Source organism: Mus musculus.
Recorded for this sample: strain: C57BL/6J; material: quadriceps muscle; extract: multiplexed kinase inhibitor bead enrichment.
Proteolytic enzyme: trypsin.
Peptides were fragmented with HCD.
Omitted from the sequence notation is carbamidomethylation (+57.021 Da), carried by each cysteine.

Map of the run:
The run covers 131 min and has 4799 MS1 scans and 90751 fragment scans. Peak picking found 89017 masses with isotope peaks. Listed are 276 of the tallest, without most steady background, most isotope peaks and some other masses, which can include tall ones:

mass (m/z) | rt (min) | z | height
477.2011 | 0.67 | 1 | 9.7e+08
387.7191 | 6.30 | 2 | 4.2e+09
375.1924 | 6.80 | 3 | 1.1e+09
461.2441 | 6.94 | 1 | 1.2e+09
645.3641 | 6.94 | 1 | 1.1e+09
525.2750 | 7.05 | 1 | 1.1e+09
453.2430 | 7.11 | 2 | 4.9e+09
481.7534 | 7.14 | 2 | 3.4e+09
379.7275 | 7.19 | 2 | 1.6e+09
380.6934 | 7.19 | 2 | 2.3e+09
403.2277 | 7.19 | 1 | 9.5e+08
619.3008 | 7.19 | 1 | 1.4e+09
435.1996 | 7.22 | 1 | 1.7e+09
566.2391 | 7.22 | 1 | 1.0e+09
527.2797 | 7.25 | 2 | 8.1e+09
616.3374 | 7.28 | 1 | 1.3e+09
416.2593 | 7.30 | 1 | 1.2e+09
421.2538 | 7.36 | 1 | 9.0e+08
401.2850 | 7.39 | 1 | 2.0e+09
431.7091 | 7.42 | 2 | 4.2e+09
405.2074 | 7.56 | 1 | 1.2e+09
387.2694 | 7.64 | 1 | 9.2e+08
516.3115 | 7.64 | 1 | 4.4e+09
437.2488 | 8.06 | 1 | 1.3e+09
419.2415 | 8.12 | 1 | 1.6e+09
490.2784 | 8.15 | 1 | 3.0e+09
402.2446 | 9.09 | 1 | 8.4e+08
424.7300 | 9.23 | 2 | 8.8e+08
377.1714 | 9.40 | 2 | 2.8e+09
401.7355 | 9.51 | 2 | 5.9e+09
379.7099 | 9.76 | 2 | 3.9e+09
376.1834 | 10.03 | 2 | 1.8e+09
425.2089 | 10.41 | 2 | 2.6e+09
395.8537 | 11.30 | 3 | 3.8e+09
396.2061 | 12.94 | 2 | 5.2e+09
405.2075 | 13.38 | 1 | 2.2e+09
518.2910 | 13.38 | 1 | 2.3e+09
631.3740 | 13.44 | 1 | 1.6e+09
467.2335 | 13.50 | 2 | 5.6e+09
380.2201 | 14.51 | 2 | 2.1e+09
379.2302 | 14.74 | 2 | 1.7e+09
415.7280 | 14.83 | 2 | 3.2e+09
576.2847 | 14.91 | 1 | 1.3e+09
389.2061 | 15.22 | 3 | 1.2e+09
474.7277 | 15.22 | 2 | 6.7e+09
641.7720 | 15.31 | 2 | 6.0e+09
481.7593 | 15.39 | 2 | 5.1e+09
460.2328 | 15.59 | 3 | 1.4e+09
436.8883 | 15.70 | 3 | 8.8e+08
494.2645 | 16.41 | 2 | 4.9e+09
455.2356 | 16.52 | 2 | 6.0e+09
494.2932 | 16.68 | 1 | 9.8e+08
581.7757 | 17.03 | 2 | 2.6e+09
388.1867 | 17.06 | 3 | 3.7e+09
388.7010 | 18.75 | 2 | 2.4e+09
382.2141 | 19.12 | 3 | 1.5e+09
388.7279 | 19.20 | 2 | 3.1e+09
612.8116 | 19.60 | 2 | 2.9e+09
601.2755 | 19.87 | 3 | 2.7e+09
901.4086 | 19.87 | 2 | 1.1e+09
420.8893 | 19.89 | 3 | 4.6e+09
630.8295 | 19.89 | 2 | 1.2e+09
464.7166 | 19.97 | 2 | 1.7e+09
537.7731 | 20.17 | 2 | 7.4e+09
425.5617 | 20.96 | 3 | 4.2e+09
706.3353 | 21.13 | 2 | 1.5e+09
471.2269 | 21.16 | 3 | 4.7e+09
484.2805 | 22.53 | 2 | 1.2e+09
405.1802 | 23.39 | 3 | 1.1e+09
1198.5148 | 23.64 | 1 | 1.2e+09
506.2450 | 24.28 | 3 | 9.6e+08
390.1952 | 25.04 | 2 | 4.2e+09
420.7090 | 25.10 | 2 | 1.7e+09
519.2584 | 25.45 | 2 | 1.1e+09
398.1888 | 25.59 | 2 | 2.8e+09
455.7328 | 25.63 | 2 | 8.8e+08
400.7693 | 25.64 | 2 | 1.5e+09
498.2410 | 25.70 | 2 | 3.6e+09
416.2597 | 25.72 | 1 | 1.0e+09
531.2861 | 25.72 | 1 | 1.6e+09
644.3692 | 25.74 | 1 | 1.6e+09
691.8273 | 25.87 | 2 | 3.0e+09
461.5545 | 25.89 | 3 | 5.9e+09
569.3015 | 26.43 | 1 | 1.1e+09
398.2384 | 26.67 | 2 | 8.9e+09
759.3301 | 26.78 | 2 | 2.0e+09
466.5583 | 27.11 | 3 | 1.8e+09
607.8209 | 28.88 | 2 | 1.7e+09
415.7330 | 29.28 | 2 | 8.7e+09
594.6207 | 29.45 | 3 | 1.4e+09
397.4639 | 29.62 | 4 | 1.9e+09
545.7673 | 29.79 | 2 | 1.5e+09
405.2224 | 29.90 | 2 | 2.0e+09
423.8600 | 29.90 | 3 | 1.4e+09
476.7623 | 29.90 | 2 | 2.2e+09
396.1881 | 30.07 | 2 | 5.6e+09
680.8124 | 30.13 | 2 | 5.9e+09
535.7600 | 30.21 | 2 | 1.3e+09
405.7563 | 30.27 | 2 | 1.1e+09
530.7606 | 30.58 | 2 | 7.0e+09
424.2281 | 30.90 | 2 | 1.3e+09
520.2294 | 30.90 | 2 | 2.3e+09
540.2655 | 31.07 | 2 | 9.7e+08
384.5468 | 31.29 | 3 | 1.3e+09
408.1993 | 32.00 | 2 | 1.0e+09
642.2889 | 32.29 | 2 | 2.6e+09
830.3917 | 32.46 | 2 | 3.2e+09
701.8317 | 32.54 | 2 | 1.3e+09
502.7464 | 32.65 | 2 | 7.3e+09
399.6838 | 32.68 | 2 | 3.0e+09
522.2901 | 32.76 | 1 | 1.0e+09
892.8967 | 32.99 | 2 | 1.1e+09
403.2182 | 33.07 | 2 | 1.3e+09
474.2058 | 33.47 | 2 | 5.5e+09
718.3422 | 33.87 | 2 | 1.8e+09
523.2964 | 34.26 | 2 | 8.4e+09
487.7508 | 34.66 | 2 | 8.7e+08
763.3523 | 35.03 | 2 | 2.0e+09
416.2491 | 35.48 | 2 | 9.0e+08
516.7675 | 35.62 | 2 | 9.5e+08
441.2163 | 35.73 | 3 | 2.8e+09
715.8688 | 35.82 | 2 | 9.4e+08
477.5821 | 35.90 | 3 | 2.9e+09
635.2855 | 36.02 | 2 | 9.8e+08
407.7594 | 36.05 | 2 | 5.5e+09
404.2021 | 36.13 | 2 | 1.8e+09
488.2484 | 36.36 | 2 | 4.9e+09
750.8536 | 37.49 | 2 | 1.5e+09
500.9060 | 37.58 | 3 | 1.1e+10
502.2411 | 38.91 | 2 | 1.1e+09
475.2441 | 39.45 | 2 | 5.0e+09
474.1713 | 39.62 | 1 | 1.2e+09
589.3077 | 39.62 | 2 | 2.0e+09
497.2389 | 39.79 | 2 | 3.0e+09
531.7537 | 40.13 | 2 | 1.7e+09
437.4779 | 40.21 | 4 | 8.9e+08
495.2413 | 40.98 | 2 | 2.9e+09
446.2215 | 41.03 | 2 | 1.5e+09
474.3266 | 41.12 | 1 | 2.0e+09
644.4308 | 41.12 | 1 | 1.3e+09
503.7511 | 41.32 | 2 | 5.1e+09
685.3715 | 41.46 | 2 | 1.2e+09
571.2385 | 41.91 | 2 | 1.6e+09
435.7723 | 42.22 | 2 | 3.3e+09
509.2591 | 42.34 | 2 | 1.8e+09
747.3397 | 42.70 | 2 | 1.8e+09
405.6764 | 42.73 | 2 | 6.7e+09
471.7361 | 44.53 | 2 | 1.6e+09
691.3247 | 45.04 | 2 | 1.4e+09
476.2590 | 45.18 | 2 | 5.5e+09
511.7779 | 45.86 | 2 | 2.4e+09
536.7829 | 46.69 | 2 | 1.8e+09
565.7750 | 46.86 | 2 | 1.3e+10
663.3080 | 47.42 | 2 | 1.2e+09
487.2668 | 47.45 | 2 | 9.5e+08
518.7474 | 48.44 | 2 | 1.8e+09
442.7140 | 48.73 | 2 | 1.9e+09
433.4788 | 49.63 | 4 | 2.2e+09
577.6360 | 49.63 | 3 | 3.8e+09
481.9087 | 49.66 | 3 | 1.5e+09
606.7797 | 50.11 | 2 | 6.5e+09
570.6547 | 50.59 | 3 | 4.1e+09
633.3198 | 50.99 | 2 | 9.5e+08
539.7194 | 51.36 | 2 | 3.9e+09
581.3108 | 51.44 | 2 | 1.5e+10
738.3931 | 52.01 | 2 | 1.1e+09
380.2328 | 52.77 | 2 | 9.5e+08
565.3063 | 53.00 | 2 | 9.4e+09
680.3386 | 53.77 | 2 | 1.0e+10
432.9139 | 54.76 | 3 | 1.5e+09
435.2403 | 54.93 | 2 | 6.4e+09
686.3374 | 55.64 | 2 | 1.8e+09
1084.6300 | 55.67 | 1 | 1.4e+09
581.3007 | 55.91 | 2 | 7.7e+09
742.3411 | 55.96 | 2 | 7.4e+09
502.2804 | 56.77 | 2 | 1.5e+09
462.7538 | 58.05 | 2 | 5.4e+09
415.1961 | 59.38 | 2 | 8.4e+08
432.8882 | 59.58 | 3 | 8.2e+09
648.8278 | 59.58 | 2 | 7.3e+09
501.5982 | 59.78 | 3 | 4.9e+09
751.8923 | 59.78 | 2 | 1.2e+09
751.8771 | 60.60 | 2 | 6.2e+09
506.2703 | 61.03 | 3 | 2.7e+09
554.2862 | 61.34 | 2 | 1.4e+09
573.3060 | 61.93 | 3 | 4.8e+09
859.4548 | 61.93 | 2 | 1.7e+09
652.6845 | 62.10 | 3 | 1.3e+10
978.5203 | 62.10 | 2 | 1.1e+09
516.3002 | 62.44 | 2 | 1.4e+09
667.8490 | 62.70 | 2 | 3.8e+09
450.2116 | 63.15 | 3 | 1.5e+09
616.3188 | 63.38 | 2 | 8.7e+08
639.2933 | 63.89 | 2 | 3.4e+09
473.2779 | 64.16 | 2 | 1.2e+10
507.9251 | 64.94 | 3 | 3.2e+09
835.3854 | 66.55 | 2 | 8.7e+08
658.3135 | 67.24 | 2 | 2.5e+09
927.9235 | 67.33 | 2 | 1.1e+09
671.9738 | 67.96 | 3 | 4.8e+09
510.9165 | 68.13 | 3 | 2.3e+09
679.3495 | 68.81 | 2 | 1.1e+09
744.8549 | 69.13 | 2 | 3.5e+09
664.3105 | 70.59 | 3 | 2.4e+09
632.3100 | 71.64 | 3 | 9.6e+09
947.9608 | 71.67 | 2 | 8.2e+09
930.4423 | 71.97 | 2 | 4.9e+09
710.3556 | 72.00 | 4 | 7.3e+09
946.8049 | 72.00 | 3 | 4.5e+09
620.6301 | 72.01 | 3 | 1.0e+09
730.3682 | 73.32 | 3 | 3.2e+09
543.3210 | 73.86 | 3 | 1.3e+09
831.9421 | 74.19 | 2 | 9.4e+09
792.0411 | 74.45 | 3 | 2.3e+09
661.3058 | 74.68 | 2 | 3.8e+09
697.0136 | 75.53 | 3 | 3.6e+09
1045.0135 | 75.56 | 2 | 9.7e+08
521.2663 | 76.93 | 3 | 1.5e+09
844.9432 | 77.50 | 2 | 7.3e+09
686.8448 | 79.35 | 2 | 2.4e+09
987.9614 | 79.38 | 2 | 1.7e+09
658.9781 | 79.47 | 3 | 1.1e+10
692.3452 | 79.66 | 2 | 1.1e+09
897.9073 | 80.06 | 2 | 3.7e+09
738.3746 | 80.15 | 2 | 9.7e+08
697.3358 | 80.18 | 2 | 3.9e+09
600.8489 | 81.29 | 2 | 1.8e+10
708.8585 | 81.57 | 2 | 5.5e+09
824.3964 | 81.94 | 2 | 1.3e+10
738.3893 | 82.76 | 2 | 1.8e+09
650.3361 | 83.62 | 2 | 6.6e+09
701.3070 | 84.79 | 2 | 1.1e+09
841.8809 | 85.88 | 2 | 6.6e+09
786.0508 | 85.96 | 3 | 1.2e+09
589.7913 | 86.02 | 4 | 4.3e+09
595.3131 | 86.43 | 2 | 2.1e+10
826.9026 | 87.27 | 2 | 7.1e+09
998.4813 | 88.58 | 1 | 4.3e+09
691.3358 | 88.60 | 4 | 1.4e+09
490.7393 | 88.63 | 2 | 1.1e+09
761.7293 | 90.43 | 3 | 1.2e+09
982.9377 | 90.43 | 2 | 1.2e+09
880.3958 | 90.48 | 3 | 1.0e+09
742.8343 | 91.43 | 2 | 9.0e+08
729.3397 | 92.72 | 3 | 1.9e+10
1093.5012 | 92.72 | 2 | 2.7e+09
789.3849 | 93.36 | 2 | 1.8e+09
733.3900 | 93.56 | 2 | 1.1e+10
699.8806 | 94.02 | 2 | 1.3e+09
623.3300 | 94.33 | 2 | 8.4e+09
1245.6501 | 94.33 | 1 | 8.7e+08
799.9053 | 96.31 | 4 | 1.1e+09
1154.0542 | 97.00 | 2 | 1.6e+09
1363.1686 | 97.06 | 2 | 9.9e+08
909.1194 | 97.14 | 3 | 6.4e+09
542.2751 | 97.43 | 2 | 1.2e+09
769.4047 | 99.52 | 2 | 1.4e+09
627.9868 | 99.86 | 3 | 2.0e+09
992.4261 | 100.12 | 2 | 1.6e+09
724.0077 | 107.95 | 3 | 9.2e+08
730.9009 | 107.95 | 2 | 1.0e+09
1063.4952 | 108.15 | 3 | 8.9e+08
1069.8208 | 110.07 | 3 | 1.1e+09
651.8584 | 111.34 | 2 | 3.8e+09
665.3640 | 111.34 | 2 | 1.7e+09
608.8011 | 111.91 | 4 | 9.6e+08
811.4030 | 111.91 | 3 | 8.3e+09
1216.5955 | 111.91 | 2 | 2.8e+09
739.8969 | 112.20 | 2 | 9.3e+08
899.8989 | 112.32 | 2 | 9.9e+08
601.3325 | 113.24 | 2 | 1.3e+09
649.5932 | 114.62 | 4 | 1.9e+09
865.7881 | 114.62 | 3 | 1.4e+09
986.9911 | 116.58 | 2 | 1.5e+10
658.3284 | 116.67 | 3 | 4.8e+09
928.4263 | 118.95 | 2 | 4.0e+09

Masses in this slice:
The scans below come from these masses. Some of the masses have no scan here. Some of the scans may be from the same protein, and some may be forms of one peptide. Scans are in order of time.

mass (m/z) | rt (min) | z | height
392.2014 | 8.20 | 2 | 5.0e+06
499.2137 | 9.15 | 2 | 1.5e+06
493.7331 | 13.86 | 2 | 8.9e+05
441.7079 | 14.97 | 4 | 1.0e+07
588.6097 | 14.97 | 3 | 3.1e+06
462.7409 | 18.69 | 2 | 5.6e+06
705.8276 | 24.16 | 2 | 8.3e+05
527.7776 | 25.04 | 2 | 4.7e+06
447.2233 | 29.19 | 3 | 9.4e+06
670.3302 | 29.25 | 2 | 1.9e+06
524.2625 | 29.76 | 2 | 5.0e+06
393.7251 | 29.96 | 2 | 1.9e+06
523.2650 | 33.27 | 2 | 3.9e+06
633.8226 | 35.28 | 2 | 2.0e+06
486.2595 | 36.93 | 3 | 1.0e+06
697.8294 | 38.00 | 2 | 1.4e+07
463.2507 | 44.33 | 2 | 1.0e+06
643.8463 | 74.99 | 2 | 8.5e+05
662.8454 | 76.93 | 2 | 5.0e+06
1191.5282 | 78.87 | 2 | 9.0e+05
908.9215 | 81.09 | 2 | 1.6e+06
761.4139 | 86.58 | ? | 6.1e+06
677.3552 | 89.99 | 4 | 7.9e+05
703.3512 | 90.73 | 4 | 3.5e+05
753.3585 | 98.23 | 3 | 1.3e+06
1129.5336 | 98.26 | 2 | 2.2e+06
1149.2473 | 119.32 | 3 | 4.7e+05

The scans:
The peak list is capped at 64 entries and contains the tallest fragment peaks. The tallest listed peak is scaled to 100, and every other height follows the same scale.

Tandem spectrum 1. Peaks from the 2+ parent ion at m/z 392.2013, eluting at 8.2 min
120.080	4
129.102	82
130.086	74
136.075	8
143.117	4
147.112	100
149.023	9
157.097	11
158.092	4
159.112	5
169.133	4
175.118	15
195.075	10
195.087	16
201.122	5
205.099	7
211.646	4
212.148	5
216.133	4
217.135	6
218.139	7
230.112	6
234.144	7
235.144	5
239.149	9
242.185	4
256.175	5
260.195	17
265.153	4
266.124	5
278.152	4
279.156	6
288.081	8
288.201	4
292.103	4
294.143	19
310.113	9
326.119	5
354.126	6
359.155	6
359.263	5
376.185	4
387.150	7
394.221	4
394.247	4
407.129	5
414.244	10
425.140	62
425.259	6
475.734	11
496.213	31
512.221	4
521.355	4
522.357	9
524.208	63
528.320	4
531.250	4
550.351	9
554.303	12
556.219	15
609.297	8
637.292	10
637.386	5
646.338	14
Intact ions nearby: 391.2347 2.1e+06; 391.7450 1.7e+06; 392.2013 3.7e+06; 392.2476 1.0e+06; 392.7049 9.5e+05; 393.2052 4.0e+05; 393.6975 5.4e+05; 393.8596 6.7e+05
Fragment annotation: [(147.112, "y1 +K"), (260.195, "y2 +L"), (359.263, "y3 +V"), (646.338, "y6 +GDD"), (195.087, "b2 +HG"), (310.113, "b3 +D"), (425.140, "b4 +D"), (524.208, "b5 +V"), (637.292, "b6 +L"), (129.102, "y1-18"), (130.086, "y1-17"), (242.185, "y2-18"), (292.103, "b3-18"), (407.129, "b4-18"), (496.213, "a5"), (609.297, "a6"), (288.081, "internal GDD"), (387.150, "internal GDDV")]
Putative IDs:
#1 HGDDVLK (prob. 99%)

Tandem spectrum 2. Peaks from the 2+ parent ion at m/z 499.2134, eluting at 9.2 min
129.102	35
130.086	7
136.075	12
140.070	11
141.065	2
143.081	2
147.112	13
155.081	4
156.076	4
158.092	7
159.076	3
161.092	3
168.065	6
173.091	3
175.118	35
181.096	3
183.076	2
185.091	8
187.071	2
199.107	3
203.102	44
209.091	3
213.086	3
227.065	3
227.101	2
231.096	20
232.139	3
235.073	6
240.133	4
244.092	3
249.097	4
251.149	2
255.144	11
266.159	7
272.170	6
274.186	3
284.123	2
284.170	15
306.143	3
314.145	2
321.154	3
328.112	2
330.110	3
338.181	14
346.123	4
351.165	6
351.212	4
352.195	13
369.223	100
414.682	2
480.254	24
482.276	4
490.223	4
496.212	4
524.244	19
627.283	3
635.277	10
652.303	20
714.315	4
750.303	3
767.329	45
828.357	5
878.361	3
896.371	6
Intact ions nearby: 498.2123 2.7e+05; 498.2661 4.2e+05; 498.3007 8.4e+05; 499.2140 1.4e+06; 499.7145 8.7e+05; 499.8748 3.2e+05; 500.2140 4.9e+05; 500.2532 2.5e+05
Fragment annotation: [(175.118, "y1 +R"), (338.181, "y2 +Y"), (524.244, "y4 +GE"), (652.303, "y5 +Q"), (767.329, "y6 +D"), (896.371, "y7 +E"), (231.096, "b2 +TE"), (346.123, "b3 +D"), (158.092, "y1-17"), (321.154, "y2-17"), (635.277, "y5-17"), (750.303, "y6-17"), (878.361, "y7-18"), (213.086, "b2-18"), (328.112, "b3-18"), (203.102, "a2"), (159.076, "internal GE-28"), (187.071, "internal GE"), (244.092, "internal DQ"), (136.075, "imm Y")]
Putative IDs:
#1 TEDQGEYR (prob. 99%)

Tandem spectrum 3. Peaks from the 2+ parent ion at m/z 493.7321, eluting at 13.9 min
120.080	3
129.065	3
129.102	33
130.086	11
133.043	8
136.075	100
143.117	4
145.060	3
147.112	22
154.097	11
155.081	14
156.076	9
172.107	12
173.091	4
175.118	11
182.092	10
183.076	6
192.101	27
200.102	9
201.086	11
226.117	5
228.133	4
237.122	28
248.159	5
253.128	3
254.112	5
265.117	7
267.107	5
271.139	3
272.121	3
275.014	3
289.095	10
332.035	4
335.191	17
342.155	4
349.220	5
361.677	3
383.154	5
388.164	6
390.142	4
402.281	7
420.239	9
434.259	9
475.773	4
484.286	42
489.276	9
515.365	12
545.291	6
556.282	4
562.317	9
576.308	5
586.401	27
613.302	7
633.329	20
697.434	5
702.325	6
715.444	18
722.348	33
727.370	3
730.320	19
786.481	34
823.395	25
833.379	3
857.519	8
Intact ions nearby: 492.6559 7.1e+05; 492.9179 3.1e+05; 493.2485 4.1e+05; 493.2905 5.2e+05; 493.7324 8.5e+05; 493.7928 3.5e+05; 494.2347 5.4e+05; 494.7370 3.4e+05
Fragment annotation: [(147.112, "y1 +K"), (248.159, "y2 +T"), (335.191, "y3 +S"), (434.259, "y4 +V"), (562.317, "y5 +Q"), (722.348, "y6 +C"), (361.677, "y6^2"), (823.395, "y7 +T"), (265.117, "b2 +YT"), (129.102, "y1-18"), (130.086, "y1-17"), (545.291, "y5-17"), (237.122, "a2"), (388.164, "internal CQV"), (390.142, "internal TCQ"), (133.043, "imm C(cam)"), (136.075, "imm Y")]
Putative IDs:
#1 YTCQVSTK (prob. 99%)

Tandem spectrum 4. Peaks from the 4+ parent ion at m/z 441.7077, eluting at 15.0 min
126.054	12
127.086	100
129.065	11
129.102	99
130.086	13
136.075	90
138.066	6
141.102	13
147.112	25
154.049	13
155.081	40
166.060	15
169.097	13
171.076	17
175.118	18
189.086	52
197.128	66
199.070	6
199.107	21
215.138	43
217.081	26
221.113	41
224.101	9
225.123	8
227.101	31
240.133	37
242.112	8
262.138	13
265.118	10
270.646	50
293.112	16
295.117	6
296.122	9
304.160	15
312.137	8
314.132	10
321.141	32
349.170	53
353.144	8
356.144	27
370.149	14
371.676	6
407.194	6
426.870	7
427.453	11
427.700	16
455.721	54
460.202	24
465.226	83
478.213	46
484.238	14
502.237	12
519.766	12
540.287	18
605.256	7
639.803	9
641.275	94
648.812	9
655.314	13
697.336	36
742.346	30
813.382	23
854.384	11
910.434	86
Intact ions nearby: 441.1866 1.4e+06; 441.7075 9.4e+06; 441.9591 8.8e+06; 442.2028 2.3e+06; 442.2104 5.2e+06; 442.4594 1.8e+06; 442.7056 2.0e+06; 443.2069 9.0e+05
Fragment annotation: [(175.118, "y1 +R"), (304.160, "y2 +E"), (221.113, "y3^2 +H"), (540.287, "y4 +V"), (270.646, "y4^2"), (655.314, "y5 +D"), (742.346, "y6 +S"), (371.676, "y6^2"), (813.382, "y7 +A"), (407.194, "y7^2"), (910.434, "y8 +P"), (455.721, "y8^2"), (519.766, "y9^2 +K"), (648.812, "y11^2 +EE"), (697.336, "y12^2 +P"), (465.226, "y12^3"), (427.453, "y15^4 +PSE"), (155.081, "b2 +GP"), (242.112, "b3 +S"), (854.384, "b8"), (427.700, "b8^2"), (639.803, "y11-18^2"), (224.101, "b3-18"), (353.144, "b4-18"), (127.086, "a2"), (141.102, "internal PA-28"), (169.097, "internal PA"), (189.086, "internal SE-28"), (199.070, "internal SE-18"), (199.107, "internal EP-28"), (217.081, "internal SE"), (227.101, "internal EP"), (296.122, "internal PSE-18"), (314.132, "internal PSE"), (356.144, "internal EPE"), (484.238, "internal PEEK")]
Putative IDs:
#1 GPSEPEEKPASDVHER (prob. 99%)

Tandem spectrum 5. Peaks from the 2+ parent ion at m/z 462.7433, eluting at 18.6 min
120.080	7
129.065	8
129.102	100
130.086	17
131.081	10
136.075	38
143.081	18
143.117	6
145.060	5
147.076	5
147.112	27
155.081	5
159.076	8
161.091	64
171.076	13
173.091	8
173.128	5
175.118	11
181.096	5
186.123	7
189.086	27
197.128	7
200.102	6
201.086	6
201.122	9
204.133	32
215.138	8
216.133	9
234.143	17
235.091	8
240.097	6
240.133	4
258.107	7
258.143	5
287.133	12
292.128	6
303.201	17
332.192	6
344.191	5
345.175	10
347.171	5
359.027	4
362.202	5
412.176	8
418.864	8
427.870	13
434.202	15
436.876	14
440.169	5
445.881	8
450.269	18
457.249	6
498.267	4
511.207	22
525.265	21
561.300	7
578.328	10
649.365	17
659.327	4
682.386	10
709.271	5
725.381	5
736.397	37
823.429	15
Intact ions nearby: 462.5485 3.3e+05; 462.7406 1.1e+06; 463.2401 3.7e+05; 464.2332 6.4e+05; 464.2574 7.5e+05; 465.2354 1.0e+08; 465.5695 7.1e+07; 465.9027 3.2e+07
Fragment annotation: [(147.112, "y1 +K"), (204.133, "y2 +G"), (303.201, "y3 +V"), (450.269, "y4 +F"), (578.328, "y5 +Q"), (649.365, "y6 +A"), (736.397, "y7 +S"), (823.429, "y8 +S"), (189.086, "b2 +TS"), (129.102, "y1-18"), (130.086, "y1-17"), (186.123, "y2-18"), (561.300, "y5-17"), (171.076, "b2-18"), (258.107, "b3-18"), (161.091, "a2"), (287.133, "internal SAQ"), (347.171, "internal AQF"), (434.202, "internal SAQF"), (120.080, "imm F")]
Putative IDs:
#1 TSSAQFVGK (prob. 99%)

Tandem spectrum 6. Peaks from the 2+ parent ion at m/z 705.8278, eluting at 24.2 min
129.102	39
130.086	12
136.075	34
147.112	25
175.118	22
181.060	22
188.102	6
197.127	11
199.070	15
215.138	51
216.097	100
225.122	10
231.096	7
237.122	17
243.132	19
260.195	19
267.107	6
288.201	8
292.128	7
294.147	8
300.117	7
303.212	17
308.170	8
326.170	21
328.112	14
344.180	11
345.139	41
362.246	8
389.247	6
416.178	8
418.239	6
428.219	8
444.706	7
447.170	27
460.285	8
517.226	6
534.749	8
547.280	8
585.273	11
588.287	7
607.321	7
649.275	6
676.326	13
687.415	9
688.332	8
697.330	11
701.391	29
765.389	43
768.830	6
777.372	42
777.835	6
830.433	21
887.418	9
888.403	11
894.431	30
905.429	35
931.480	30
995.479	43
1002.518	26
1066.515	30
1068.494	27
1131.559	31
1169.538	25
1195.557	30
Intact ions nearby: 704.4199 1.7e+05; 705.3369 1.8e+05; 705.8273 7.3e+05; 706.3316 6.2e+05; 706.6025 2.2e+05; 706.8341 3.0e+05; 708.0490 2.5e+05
Fragment annotation: [(175.118, "y1 +R"), (288.201, "y2 +L"), (389.247, "y3 +T"), (460.285, "y4 +A"), (607.321, "y5 +M[Oxidation]"), (765.389, "y7 +GT"), (894.431, "y8 +E"), (995.479, "y9 +T"), (1066.515, "y10 +A"), (1195.557, "y11 +E"), (216.097, "b2 +SQ"), (345.139, "b3 +E"), (416.178, "b4 +A"), (517.226, "b5 +T"), (701.391, "y7-64"), (830.433, "y8-64"), (931.480, "y9-64"), (1002.518, "y10-64"), (1131.559, "y11-64"), (199.070, "b2-17"), (328.112, "b3-17"), (188.102, "a2")]
Putative IDs:
#1 SQEATEGTM[Oxidation]ATLR (prob. 99%)
Likely interfering peptide: ELTYQTEEDRK/2 at m/z 706.34, with y1 147.112, b2 243.132, y2 303.212, b3 344.180, y3 418.239, y4 547.280, y5 676.326, y6 777.372, y7 905.429, y8 1068.494, y9 1169.538

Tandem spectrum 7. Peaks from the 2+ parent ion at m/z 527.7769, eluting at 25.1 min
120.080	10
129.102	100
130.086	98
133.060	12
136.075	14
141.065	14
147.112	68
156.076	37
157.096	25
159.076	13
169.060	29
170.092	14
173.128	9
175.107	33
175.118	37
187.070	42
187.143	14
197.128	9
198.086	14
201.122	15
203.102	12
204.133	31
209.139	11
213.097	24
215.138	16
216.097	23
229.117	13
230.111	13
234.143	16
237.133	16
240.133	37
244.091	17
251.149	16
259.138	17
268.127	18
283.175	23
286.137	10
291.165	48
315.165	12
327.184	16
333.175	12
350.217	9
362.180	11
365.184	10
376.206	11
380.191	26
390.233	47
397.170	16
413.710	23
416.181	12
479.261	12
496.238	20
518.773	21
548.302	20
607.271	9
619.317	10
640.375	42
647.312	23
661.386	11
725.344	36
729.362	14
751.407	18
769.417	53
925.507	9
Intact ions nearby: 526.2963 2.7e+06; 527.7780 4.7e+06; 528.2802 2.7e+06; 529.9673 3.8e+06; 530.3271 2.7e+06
Fragment annotation: [(147.112, "y1 +K"), (234.143, "y2 +S"), (291.165, "y3 +G"), (390.233, "y4 +V"), (640.375, "y6 +LH"), (769.417, "y7 +E"), (925.507, "y9 +GV"), (187.070, "b2 +EG"), (286.137, "b3 +V"), (129.102, "y1-18"), (130.086, "y1-17"), (751.407, "y7-18"), (376.206, "y7-18^2"), (169.060, "b2-18"), (268.127, "b3-18"), (397.170, "b4-18"), (647.312, "b6-18"), (159.076, "a2"), (518.773, "precursor-18^2"), (350.217, "internal LHV"), (362.180, "internal ELH-18"), (380.191, "internal ELH"), (479.261, "internal VELH")]
Putative IDs:
#1 EGVELHVGSK (prob. 99%)

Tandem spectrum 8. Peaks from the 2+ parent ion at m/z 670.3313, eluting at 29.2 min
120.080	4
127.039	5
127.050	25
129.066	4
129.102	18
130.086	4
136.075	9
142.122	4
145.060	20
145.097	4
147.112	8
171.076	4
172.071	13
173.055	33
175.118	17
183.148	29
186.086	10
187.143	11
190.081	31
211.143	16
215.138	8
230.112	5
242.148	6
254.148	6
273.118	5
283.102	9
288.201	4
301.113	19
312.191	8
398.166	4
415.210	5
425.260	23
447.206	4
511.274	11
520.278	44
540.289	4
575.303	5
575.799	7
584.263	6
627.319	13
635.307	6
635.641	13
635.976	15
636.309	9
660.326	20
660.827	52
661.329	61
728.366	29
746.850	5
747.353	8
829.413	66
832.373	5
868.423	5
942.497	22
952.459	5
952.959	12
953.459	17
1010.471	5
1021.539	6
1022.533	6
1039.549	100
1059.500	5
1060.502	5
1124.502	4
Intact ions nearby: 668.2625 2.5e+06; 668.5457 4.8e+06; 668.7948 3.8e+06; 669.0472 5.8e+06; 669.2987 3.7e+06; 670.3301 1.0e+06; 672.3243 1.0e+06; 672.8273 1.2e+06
Fragment annotation: [(175.118, "y1 +R"), (288.201, "y2 +I"), (425.260, "y3 +H"), (540.289, "y4 +D"), (627.319, "y5 +S"), (728.366, "y6 +T"), (829.413, "y7 +T"), (415.210, "y7^2"), (942.497, "y8 +L"), (1039.549, "y9 +P"), (520.278, "y9^2"), (173.055, "b2 +DG"), (301.113, "b3 +Q"), (398.166, "b4 +P"), (1021.539, "y9-18"), (511.274, "y9-18^2"), (575.303, "y10-18^2"), (575.799, "y10-17^2"), (283.102, "b3-18"), (145.060, "a2"), (273.118, "a3"), (661.329, "precursor-18^2"), (183.148, "internal PL-28"), (186.086, "internal GQ"), (187.143, "internal LT-28"), (211.143, "internal PL"), (215.138, "internal LT"), (312.191, "internal PLT")]
Putative IDs:
#1 DGQPLTTSDHIR (prob. 99%)

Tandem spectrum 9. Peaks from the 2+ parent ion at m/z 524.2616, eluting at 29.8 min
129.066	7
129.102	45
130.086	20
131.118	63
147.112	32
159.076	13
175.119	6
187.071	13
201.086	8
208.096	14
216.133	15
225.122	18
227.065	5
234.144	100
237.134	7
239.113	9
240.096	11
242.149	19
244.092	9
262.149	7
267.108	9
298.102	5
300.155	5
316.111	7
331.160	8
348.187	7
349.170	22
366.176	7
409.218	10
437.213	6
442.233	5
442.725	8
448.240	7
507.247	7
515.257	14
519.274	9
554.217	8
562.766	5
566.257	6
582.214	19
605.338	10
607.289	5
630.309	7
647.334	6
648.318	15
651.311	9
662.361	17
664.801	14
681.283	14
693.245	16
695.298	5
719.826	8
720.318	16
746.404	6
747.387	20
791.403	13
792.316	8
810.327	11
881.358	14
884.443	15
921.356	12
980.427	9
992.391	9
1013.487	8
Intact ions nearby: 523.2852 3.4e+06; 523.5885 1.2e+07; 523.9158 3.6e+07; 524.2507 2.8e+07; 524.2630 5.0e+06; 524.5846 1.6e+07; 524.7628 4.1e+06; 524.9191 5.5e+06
Fragment annotation: [(175.119, "y1 +R"), (262.149, "y2 +S"), (409.218, "y3 +F"), (605.338, "y5 +PV"), (662.361, "y6 +G"), (791.403, "y7 +E"), (239.113, "b2-18"), (240.096, "b2-17"), (515.257, "precursor-18^2")]
Putative IDs:
#1 QQEGPVFSR (prob. 90%)

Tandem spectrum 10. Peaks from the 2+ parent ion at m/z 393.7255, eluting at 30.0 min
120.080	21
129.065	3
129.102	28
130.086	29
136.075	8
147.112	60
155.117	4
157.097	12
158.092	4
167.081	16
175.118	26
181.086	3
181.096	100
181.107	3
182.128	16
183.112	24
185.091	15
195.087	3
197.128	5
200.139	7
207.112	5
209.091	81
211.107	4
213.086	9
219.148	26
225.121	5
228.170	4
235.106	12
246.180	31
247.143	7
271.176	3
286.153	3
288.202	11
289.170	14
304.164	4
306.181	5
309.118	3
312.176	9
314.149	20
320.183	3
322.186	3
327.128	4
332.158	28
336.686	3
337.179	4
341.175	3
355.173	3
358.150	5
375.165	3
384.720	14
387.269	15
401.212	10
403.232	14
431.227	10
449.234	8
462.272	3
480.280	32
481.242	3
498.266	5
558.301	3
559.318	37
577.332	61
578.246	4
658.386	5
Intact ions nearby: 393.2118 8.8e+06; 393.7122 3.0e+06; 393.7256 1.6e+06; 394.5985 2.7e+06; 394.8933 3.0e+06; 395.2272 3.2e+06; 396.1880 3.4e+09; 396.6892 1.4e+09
Fragment annotation: [(175.118, "y1 +R"), (288.202, "y2 +L"), (387.269, "y3 +V"), (559.318, "y5 +GD"), (658.386, "y6 +V"), (158.092, "y1-17"), (271.176, "y2-17"), (211.107, "b2-17"), (481.242, "b5-18"), (200.139, "a2"), (384.720, "precursor-18^2")]
Putative IDs:
#1 QVGDVLR (prob. 80%)

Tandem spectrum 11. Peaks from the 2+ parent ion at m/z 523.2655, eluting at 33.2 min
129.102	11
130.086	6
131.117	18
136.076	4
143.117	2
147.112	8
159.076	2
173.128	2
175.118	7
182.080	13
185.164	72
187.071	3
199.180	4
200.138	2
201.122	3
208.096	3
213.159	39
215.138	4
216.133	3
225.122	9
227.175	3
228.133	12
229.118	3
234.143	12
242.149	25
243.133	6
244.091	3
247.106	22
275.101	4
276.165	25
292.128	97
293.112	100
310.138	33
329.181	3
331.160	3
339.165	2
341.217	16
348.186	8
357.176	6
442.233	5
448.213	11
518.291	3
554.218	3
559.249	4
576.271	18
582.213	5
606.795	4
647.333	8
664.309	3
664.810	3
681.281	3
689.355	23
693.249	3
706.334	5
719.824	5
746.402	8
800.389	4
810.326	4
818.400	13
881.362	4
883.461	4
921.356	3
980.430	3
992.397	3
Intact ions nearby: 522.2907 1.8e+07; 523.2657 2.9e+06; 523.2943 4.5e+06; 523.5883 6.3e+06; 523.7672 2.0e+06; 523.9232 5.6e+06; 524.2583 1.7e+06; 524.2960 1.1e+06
Fragment annotation: [(175.118, "y1 +R"), (276.165, "y2 +T"), (448.213, "y4 +GD"), (576.271, "y5 +Q"), (689.355, "y6 +L"), (818.400, "y7 +E"), (228.133, "b3 +GGL"), (357.176, "b4 +E"), (559.249, "y5-17"), (800.389, "y7-18"), (339.165, "b4-18"), (200.138, "a3"), (329.181, "a4")]
Putative IDs:
#1 GGLELQGDTR (prob. 99%)

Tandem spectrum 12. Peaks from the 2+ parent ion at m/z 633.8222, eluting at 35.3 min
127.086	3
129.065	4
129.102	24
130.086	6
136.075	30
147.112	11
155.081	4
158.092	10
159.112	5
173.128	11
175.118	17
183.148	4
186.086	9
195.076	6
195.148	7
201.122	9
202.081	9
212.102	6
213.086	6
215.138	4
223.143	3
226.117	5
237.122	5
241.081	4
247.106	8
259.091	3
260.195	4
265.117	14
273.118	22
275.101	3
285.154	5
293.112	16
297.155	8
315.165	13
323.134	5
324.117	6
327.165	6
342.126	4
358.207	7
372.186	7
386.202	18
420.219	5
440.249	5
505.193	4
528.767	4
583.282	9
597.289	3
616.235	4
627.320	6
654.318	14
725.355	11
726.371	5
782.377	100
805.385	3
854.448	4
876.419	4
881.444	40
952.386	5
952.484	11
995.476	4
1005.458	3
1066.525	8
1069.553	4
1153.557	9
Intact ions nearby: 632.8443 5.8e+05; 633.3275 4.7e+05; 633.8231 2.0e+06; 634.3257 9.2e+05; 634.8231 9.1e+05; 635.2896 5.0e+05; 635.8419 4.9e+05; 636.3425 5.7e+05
Fragment annotation: [(175.118, "y1 +R"), (420.219, "y4 +SSA"), (583.282, "y5 +Y"), (654.318, "y6 +A"), (725.355, "y7 +A"), (782.377, "y8 +G"), (881.444, "y9 +V"), (952.484, "y10 +A"), (1066.525, "y11 +N"), (1153.557, "y12 +S"), (201.122, "b2 +IS"), (315.165, "b3 +N"), (386.202, "b4 +A"), (158.092, "y1-17"), (297.155, "b3-18"), (173.128, "a2"), (358.207, "a4"), (129.065, "internal GA"), (186.086, "internal NA"), (202.081, "internal SN"), (273.118, "internal SNA"), (285.154, "internal NAV"), (372.186, "internal SNAV"), (136.075, "imm Y")]
Putative IDs:
#1 ISNAVGAAYSSAR (prob. 99%)

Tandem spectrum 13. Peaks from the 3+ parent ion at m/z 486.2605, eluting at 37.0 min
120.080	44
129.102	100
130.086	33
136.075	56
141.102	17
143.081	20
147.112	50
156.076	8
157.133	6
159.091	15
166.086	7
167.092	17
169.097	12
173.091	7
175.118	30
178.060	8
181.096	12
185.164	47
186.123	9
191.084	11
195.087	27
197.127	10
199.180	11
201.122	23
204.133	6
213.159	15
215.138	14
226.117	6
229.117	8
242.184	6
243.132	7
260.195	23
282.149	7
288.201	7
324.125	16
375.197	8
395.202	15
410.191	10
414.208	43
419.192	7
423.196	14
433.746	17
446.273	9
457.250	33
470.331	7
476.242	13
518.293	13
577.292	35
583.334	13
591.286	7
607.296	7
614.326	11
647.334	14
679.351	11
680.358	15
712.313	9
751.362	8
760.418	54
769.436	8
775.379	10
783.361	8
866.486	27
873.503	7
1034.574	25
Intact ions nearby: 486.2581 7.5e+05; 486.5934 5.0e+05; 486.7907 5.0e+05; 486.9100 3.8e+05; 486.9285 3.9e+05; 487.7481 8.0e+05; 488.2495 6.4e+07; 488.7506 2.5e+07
Fragment annotation: [(147.112, "y1 +K"), (260.195, "y2 +L"), (446.273, "y3 +W"), (583.334, "y4 +H"), (769.436, "y6 +SV"), (866.486, "y7 +P"), (433.746, "y7^2"), (1034.574, "y9 +PA"), (679.351, "y12^2 +EGH"), (229.117, "b2 +VE"), (423.196, "b4 +GH"), (591.286, "b6 +PA"), (775.379, "b8 +PS"), (129.102, "y1-18"), (130.086, "y1-17"), (242.184, "y2-18"), (201.122, "a2"), (395.202, "a4"), (607.296, "internal PSVHW"), (159.091, "imm W")]
Putative IDs:
#1 VEGHPAPSVHWLK (prob. 99%)
Likely interfering peptide: VIIENVGTK/2 at m/z 486.79, with b2 213.159, y5 518.293, y6 647.334, y7 760.418, y8 873.503

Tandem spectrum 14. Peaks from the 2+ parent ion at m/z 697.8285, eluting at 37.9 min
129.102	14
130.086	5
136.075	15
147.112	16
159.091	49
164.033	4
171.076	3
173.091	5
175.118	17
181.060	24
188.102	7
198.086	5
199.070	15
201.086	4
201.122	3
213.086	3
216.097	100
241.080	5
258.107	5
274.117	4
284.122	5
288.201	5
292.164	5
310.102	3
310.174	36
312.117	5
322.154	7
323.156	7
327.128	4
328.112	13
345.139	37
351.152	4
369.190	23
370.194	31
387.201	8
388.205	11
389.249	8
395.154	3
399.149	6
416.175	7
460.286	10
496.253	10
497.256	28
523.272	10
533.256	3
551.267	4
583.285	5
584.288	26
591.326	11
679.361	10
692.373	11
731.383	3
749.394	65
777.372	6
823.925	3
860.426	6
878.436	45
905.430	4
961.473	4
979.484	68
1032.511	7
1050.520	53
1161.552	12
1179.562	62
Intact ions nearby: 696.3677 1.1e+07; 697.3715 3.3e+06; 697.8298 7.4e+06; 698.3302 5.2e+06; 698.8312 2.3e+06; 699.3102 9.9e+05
Relative to scan 6, this peptide measures about 16.00 Da lighter. The peaks in common include scan 6's b2, b3, b4, y1, y2, y3 and y4. Moved by the same mass: that scan's y5 to 591.326, y7 to 749.394, y8 to 878.436, y9 to 979.484, y10 to 1050.520.
Fragment annotation: [(175.118, "y1 +R"), (288.201, "y2 +L"), (389.249, "y3 +T"), (460.286, "y4 +A"), (591.326, "y5 +M"), (692.373, "y6 +T"), (749.394, "y7 +G"), (878.436, "y8 +E"), (979.484, "y9 +T"), (1050.520, "y10 +A"), (1179.562, "y11 +E"), (216.097, "b2 +SQ"), (345.139, "b3 +E"), (416.175, "b4 +A"), (731.383, "y7-18"), (860.426, "y8-18"), (961.473, "y9-18"), (1032.511, "y10-18"), (1161.552, "y11-18"), (198.086, "b2-18"), (199.070, "b2-17"), (327.128, "b3-18"), (328.112, "b3-17"), (399.149, "b4-17"), (188.102, "a2"), (173.091, "internal AT"), (201.086, "internal EA"), (258.107, "internal QE")]
Putative IDs:
#1 SQEATEGTMATLR (prob. 99%)

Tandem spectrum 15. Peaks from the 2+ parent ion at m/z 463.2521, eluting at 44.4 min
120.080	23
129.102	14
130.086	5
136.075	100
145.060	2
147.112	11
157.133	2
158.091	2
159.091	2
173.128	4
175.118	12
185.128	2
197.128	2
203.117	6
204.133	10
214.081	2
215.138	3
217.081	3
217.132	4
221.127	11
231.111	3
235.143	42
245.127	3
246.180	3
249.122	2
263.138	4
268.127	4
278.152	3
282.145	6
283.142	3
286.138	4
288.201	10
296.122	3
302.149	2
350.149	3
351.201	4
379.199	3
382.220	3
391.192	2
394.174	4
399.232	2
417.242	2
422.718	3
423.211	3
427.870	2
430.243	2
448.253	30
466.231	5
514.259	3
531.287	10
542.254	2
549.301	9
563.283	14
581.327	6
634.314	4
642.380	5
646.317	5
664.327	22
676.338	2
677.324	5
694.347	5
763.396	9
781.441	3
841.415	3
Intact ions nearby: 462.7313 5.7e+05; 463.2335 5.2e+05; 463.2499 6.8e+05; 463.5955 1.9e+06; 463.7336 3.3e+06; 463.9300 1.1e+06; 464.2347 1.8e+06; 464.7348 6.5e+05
Fragment annotation: [(147.112, "y1 +K"), (246.180, "y2 +V"), (581.327, "y5 +TFS"), (781.441, "y7 +SI"), (145.060, "b2 +GS"), (129.102, "y1-18"), (130.086, "y1-17"), (382.220, "y7-18^2"), (214.081, "b3-18"), (120.080, "imm F")]
Putative IDs:
#1 GSSITFSVK (prob. 90%)

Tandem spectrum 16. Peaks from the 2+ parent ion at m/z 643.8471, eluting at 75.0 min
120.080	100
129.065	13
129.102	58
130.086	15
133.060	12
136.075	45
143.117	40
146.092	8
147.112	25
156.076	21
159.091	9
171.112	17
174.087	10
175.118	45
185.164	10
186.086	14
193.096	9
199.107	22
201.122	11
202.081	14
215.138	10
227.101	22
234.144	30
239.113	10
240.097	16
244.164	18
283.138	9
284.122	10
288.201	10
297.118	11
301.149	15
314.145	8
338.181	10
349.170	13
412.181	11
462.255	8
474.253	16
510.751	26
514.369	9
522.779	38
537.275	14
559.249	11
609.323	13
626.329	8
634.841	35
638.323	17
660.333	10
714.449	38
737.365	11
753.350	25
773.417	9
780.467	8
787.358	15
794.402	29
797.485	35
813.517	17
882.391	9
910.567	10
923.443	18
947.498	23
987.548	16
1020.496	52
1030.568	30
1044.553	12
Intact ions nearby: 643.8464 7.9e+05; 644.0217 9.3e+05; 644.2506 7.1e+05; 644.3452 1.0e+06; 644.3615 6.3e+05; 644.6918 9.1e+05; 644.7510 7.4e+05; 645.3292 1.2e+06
Fragment annotation: [(175.118, "y1 +R"), (288.201, "y2 +L"), (514.369, "y4 +LL"), (714.449, "y6 +AE"), (813.517, "y7 +V"), (1030.568, "y9 +GC"), (314.145, "b3 +QQG"), (239.113, "b2-18"), (240.097, "b2-17"), (297.118, "b3-17"), (634.841, "precursor-18^2")]
Putative IDs:
#1 QQGCVAELLLR (prob. 99%)

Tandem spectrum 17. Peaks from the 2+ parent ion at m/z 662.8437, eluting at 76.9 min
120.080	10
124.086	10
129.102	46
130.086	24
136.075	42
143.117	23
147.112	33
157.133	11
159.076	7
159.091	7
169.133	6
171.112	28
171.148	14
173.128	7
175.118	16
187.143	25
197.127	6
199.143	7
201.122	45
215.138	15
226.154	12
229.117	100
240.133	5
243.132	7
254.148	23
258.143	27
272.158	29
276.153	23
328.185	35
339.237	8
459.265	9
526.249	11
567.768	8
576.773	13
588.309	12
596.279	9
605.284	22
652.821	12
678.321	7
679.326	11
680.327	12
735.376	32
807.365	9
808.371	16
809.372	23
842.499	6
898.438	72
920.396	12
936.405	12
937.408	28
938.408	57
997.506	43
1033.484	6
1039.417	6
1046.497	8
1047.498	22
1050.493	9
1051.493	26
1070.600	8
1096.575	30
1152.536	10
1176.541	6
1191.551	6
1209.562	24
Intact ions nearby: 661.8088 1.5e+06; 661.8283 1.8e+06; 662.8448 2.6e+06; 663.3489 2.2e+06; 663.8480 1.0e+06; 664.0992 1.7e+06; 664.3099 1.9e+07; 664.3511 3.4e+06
Fragment annotation: [(175.118, "y1 +R"), (459.265, "y4 +NGL"), (588.309, "y5 +E"), (735.376, "y6 +F"), (898.438, "y7 +Y"), (997.506, "y8 +V"), (1096.575, "y9 +V"), (229.117, "b2 +VE"), (328.185, "b3 +V"), (201.122, "a2"), (120.080, "imm F"), (136.075, "imm Y")]
Putative IDs:
#1 VEVVYFENGLR (prob. 99%)

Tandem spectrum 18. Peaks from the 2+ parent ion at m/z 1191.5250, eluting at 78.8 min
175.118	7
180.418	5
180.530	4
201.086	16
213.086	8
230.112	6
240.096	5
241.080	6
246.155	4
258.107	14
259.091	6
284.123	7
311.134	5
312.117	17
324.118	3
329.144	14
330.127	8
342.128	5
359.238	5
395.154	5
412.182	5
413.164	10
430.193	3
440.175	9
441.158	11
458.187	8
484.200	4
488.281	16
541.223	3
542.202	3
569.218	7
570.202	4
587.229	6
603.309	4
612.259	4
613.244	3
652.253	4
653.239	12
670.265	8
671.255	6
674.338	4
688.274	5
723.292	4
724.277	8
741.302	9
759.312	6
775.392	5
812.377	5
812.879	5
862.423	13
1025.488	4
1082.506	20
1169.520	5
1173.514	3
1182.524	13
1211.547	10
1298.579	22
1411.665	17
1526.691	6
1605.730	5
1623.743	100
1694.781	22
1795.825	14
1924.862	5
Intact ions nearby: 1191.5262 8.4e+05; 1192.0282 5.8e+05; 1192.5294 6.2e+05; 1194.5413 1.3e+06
Fragment annotation: [(175.118, "y1 +R"), (246.155, "y2 +A"), (359.238, "y3 +L"), (488.281, "y4 +E"), (603.309, "y5 +D"), (674.338, "y6 +A"), (775.392, "y7 +T"), (862.423, "y8 +S"), (1025.488, "y9 +Y"), (1082.506, "y10 +G"), (1211.547, "y11 +E"), (1298.579, "y12 +S"), (1411.665, "y13 +L"), (1526.691, "y14 +D"), (1623.743, "y15 +P"), (812.377, "y15^2"), (1694.781, "y16 +A"), (1795.825, "y17 +T"), (1924.862, "y18 +E"), (258.107, "b2 +QE"), (329.144, "b3 +A"), (458.187, "b4 +E"), (587.229, "b5 +E"), (688.274, "b6 +T"), (759.312, "b7 +A"), (1605.730, "y15-18"), (240.096, "b2-18"), (241.080, "b2-17"), (311.134, "b3-18"), (312.117, "b3-17"), (440.175, "b4-18"), (441.158, "b4-17"), (569.218, "b5-18"), (570.202, "b5-17"), (670.265, "b6-18"), (671.255, "b6-17"), (741.302, "b7-18"), (230.112, "a2"), (430.193, "a4"), (1182.524, "precursor-18^2"), (201.086, "internal EA"), (213.086, "internal PD"), (259.091, "internal EE"), (284.123, "internal APD"), (330.127, "internal EAE"), (812.879, "y15^2+i")]
Putative IDs:
#1 QEAEETAPDLSEGYSTADELAR (prob. 99%)

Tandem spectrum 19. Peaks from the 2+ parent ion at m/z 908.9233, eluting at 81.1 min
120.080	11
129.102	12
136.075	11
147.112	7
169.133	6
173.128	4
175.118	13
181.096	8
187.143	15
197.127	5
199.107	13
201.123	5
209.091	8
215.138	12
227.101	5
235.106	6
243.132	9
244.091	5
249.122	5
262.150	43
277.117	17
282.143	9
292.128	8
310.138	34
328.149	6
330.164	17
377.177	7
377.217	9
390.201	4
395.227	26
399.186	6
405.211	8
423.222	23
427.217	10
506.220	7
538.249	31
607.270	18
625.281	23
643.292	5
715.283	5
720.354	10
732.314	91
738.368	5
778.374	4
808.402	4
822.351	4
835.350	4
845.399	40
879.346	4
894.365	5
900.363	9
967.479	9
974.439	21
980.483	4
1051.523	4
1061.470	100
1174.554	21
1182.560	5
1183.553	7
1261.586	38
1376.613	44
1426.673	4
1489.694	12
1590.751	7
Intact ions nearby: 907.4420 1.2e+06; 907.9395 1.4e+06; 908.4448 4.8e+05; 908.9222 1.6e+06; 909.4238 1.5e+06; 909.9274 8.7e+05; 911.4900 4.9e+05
Fragment annotation: [(175.118, "y1 +R"), (262.150, "y2 +S"), (377.177, "y3 +D"), (506.220, "y4 +E"), (732.314, "y6 +PE"), (845.399, "y7 +L"), (974.439, "y8 +E"), (1061.470, "y9 +S"), (1174.554, "y10 +I"), (1261.586, "y11 +S"), (1376.613, "y12 +D"), (1489.694, "y13 +L"), (1590.751, "y14 +T"), (227.101, "b2 +EP"), (328.149, "b3 +T"), (643.292, "b6 +LDS"), (715.283, "y6-17"), (209.091, "b2-18"), (310.138, "b3-18"), (423.222, "b4-18"), (538.249, "b5-18"), (625.281, "b6-18"), (738.368, "b7-18"), (199.107, "a2"), (173.128, "internal SI-28"), (187.143, "internal TL-28"), (197.127, "internal TL-18"), (201.123, "internal SI"), (215.138, "internal TL"), (243.132, "internal EL"), (330.164, "internal TLD"), (427.217, "internal PTLD")]
Putative IDs:
#1 EPTLDSISELPEEDSR (prob. 99%)

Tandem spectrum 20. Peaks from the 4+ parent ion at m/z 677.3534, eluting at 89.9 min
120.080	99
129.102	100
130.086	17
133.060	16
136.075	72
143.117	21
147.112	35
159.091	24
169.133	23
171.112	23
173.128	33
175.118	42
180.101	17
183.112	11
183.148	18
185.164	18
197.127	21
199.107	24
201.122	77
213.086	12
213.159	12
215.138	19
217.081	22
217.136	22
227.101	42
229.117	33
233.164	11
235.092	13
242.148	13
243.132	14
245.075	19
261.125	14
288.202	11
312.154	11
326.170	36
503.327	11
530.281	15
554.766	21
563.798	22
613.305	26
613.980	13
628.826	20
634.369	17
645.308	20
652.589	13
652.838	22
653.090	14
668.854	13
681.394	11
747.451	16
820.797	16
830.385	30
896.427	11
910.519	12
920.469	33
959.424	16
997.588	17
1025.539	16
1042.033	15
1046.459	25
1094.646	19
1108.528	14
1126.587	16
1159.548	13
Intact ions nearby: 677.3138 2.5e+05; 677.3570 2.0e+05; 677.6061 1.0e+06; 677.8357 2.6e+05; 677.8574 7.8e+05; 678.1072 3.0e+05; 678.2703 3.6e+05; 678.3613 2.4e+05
Fragment annotation: [(175.118, "y1 +R"), (530.281, "y4 +AHF"), (645.308, "y5 +D"), (830.385, "y7 +GQ"), (959.424, "y8 +E"), (1046.459, "y9 +S"), (1159.548, "y10 +L"), (920.469, "y16^2"), (613.980, "y16^3"), (652.589, "y23^4"), (197.127, "b2 +VP"), (326.170, "b3 +E"), (169.133, "a2"), (681.394, "internal PLKDVQ"), (120.080, "imm F"), (652.838, "y23^4+i"), (653.090, "y23^4+2i")]
Putative IDs:
#1 VPEVTVLEPLKDVQLSEGQDAHFR (prob. 90%)

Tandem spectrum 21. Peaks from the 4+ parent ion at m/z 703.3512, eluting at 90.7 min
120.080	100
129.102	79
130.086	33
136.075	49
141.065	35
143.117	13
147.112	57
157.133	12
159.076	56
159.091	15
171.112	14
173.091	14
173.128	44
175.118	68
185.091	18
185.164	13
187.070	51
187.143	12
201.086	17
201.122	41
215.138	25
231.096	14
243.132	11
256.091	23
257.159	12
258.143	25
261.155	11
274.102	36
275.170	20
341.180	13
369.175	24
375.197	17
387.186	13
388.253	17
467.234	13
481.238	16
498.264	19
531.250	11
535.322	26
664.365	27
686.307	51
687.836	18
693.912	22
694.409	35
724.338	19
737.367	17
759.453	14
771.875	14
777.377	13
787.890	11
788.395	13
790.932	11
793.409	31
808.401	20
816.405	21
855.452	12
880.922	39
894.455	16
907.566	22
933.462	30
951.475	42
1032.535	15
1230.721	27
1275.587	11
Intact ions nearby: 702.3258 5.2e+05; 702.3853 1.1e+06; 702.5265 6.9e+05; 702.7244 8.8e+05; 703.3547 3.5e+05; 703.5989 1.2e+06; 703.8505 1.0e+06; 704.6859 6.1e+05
Fragment annotation: [(147.112, "y1 +K"), (275.170, "y2 +Q"), (388.253, "y3 +L"), (535.322, "y4 +F"), (664.365, "y5 +E"), (793.409, "y6 +E"), (894.455, "y7 +T"), (951.475, "y8 +G"), (187.070, "b2 +GE"), (274.102, "b3 +S"), (387.186, "b4 +L"), (724.338, "b14^2"), (816.405, "b16^2 +LA"), (880.922, "b17^2 +E"), (129.102, "y1-18"), (130.086, "y1-17"), (257.159, "y2-18"), (258.143, "y2-17"), (933.462, "y8-18"), (467.234, "y8-18^2"), (1032.535, "y9-18"), (256.091, "b3-18"), (369.175, "b4-18"), (771.875, "b15-18^2"), (159.076, "a2"), (143.117, "internal VA-28"), (171.112, "internal VA"), (173.091, "internal AE-28"), (173.128, "internal SL-28"), (201.086, "internal AE"), (201.122, "internal SL"), (231.096, "internal TE"), (120.080, "imm F")]
Putative IDs:
#1 GESLVAEEAHSHLSLAEVGTEEFLQK (prob. 99%)

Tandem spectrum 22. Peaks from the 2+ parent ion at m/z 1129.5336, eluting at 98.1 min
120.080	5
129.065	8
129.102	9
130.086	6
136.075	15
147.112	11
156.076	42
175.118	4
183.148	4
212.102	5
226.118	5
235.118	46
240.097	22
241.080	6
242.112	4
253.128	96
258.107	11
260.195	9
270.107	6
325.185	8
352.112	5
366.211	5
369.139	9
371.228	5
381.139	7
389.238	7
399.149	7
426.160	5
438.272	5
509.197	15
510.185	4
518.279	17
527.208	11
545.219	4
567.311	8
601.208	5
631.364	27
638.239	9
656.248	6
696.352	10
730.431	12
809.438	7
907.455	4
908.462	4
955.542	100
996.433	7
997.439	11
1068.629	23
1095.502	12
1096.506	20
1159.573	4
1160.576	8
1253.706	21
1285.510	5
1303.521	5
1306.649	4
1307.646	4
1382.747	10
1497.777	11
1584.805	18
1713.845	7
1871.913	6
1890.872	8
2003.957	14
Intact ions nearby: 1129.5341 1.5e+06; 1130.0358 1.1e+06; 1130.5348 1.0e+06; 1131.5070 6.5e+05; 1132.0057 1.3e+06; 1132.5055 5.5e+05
Fragment annotation: [(147.112, "y1 +K"), (260.195, "y2 +L"), (389.238, "y3 +E"), (518.279, "y4 +E"), (631.364, "y5 +L"), (730.431, "y6 +V"), (955.542, "y8 +PQ"), (1068.629, "y9 +L"), (1253.706, "y11 +GQ"), (1382.747, "y12 +E"), (1497.777, "y13 +D"), (1584.805, "y14 +S"), (1713.845, "y15 +E"), (1871.913, "y17 +GT"), (258.107, "b2 +EQ"), (545.219, "b5 +EGT"), (1303.521, "b12"), (129.102, "y1-18"), (130.086, "y1-17"), (371.228, "y3-18"), (240.097, "b2-18"), (241.080, "b2-17"), (369.139, "b3-18"), (426.160, "b4-18"), (527.208, "b5-18"), (656.248, "b6-18"), (1285.510, "b12-18"), (226.118, "internal PQ"), (325.185, "internal PQV"), (438.272, "internal LPQV"), (567.311, "internal PQVLE"), (696.352, "internal PQVLEE")]
Putative IDs:
#1 EQEGTESDEGQLPQVLEELK (prob. 99%)

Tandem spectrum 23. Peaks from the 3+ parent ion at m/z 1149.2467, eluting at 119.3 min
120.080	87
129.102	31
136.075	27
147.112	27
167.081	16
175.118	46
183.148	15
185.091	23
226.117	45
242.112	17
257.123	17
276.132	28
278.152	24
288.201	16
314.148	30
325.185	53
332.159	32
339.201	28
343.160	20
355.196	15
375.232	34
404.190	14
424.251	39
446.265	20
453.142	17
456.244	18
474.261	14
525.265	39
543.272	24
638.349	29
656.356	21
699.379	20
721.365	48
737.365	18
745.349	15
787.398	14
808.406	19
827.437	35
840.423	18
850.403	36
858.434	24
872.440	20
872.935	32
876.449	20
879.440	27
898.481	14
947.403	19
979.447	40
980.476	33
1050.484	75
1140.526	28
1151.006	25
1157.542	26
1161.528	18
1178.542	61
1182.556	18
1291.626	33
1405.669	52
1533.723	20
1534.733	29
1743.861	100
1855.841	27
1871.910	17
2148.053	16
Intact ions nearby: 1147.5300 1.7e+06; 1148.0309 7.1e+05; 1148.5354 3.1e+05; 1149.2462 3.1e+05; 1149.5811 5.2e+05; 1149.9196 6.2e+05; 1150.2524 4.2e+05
Fragment annotation: [(175.118, "y1 +R"), (288.201, "y2 +L"), (375.232, "y3 +S"), (446.265, "y4 +A"), (721.365, "y7 +GSM"), (850.403, "y8 +E"), (979.447, "y9 +E"), (1050.484, "y10 +A"), (1178.542, "y11 +Q"), (1291.626, "y12 +L"), (1405.669, "y13 +N"), (1533.723, "y14 +Q"), (1743.861, "y16 +PL"), (872.440, "y16^2"), (1871.910, "y17 +Q"), (474.261, "b5"), (876.449, "b9"), (1161.528, "y11-17"), (242.112, "b3-18"), (343.160, "b4-18"), (456.244, "b5-18"), (543.272, "b6-18"), (656.356, "b7-18"), (787.398, "b8-18"), (858.434, "b9-18"), (226.117, "internal PQ"), (257.123, "internal QQ"), (276.132, "internal FQ"), (325.185, "internal PQV"), (339.201, "internal QPL"), (404.190, "internal FQQ"), (424.251, "internal PQVV"), (699.379, "internal PQVVFQ"), (120.080, "imm F"), (872.935, "y16^2+i"), (1534.733, "y14+i")]
Putative IDs:
#1 TSATLSIMAPQVVFQQPLQNLQAEEGSMASLR (prob. 99%)

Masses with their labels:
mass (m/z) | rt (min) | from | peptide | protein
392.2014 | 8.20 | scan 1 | HGDDVLK | Obscn
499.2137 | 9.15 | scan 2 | TEDQGEYR | Obscn
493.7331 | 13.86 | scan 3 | YTCQVSTK | Obscn
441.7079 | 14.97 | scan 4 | GPSEPEEKPASDVHER | Obscn
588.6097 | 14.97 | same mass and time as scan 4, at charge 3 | GPSEPEEKPASDVHER | Obscn
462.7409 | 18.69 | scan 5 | TSSAQFVGK | Obscn
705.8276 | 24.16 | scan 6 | SQEATEGTM[Oxidation]ATLR | Obscn
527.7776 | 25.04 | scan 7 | EGVELHVGSK | Obscn
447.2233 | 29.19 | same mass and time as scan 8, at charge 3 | DGQPLTTSDHIR | Obscn
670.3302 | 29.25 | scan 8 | DGQPLTTSDHIR | Obscn
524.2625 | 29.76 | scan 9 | QQEGPVFSR | Obscn
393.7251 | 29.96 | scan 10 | QVGDVLR (uncertain) | Obscn (or a close relative), if the peptide is right
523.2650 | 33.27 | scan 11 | GGLELQGDTR | Obscn
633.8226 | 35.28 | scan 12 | ISNAVGAAYSSAR | Obscn
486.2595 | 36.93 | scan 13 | VEGHPAPSVHWLK | Obscn
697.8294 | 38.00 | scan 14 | SQEATEGTMATLR | Obscn
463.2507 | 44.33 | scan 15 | GSSITFSVK | Obscn
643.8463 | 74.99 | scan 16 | QQGCVAELLLR | Obscn
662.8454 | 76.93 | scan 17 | VEVVYFENGLR | Obscn
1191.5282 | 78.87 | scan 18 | QEAEETAPDLSEGYSTADELAR | Obscn
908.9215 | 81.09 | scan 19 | EPTLDSISELPEEDSR | Obscn
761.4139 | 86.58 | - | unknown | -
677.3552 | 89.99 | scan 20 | VPEVTVLEPLKDVQLSEGQDAHFR | Obscn
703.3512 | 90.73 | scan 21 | GESLVAEEAHSHLSLAEVGTEEFLQK | Obscn
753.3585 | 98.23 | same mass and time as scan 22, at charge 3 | EQEGTESDEGQLPQVLEELK | Obscn
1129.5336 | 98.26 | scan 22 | EQEGTESDEGQLPQVLEELK | Obscn
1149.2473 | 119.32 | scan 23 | TSATLSIMAPQVVFQQPLQNLQAEEGSMASLR | Obscn

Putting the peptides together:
- Scans 1, 2, 3, 4, 5, 6, 7, 8, 9, 11, 12, 13, 14, 15, 16, 17, 18, 19, 20, 21, 22 and 23: 21 peptides of Obscurin (Obscn, A2AAJ9). These scans cover residues 3651-3657, 3703-3711, 4139-4151, 4824-4855, 4870-4879, 4884-4894, 5050-5059, 5193-5216, 5332-5342, 5635-5642, 5701-5716, 5722-5743, 5843-5851, 5918-5925, 6197-6216, 6246-6257, 6284-6296, 6301-6316, 6334-6355 and 6462-6487 of its 8886 residues. Scan 10 may belong here too.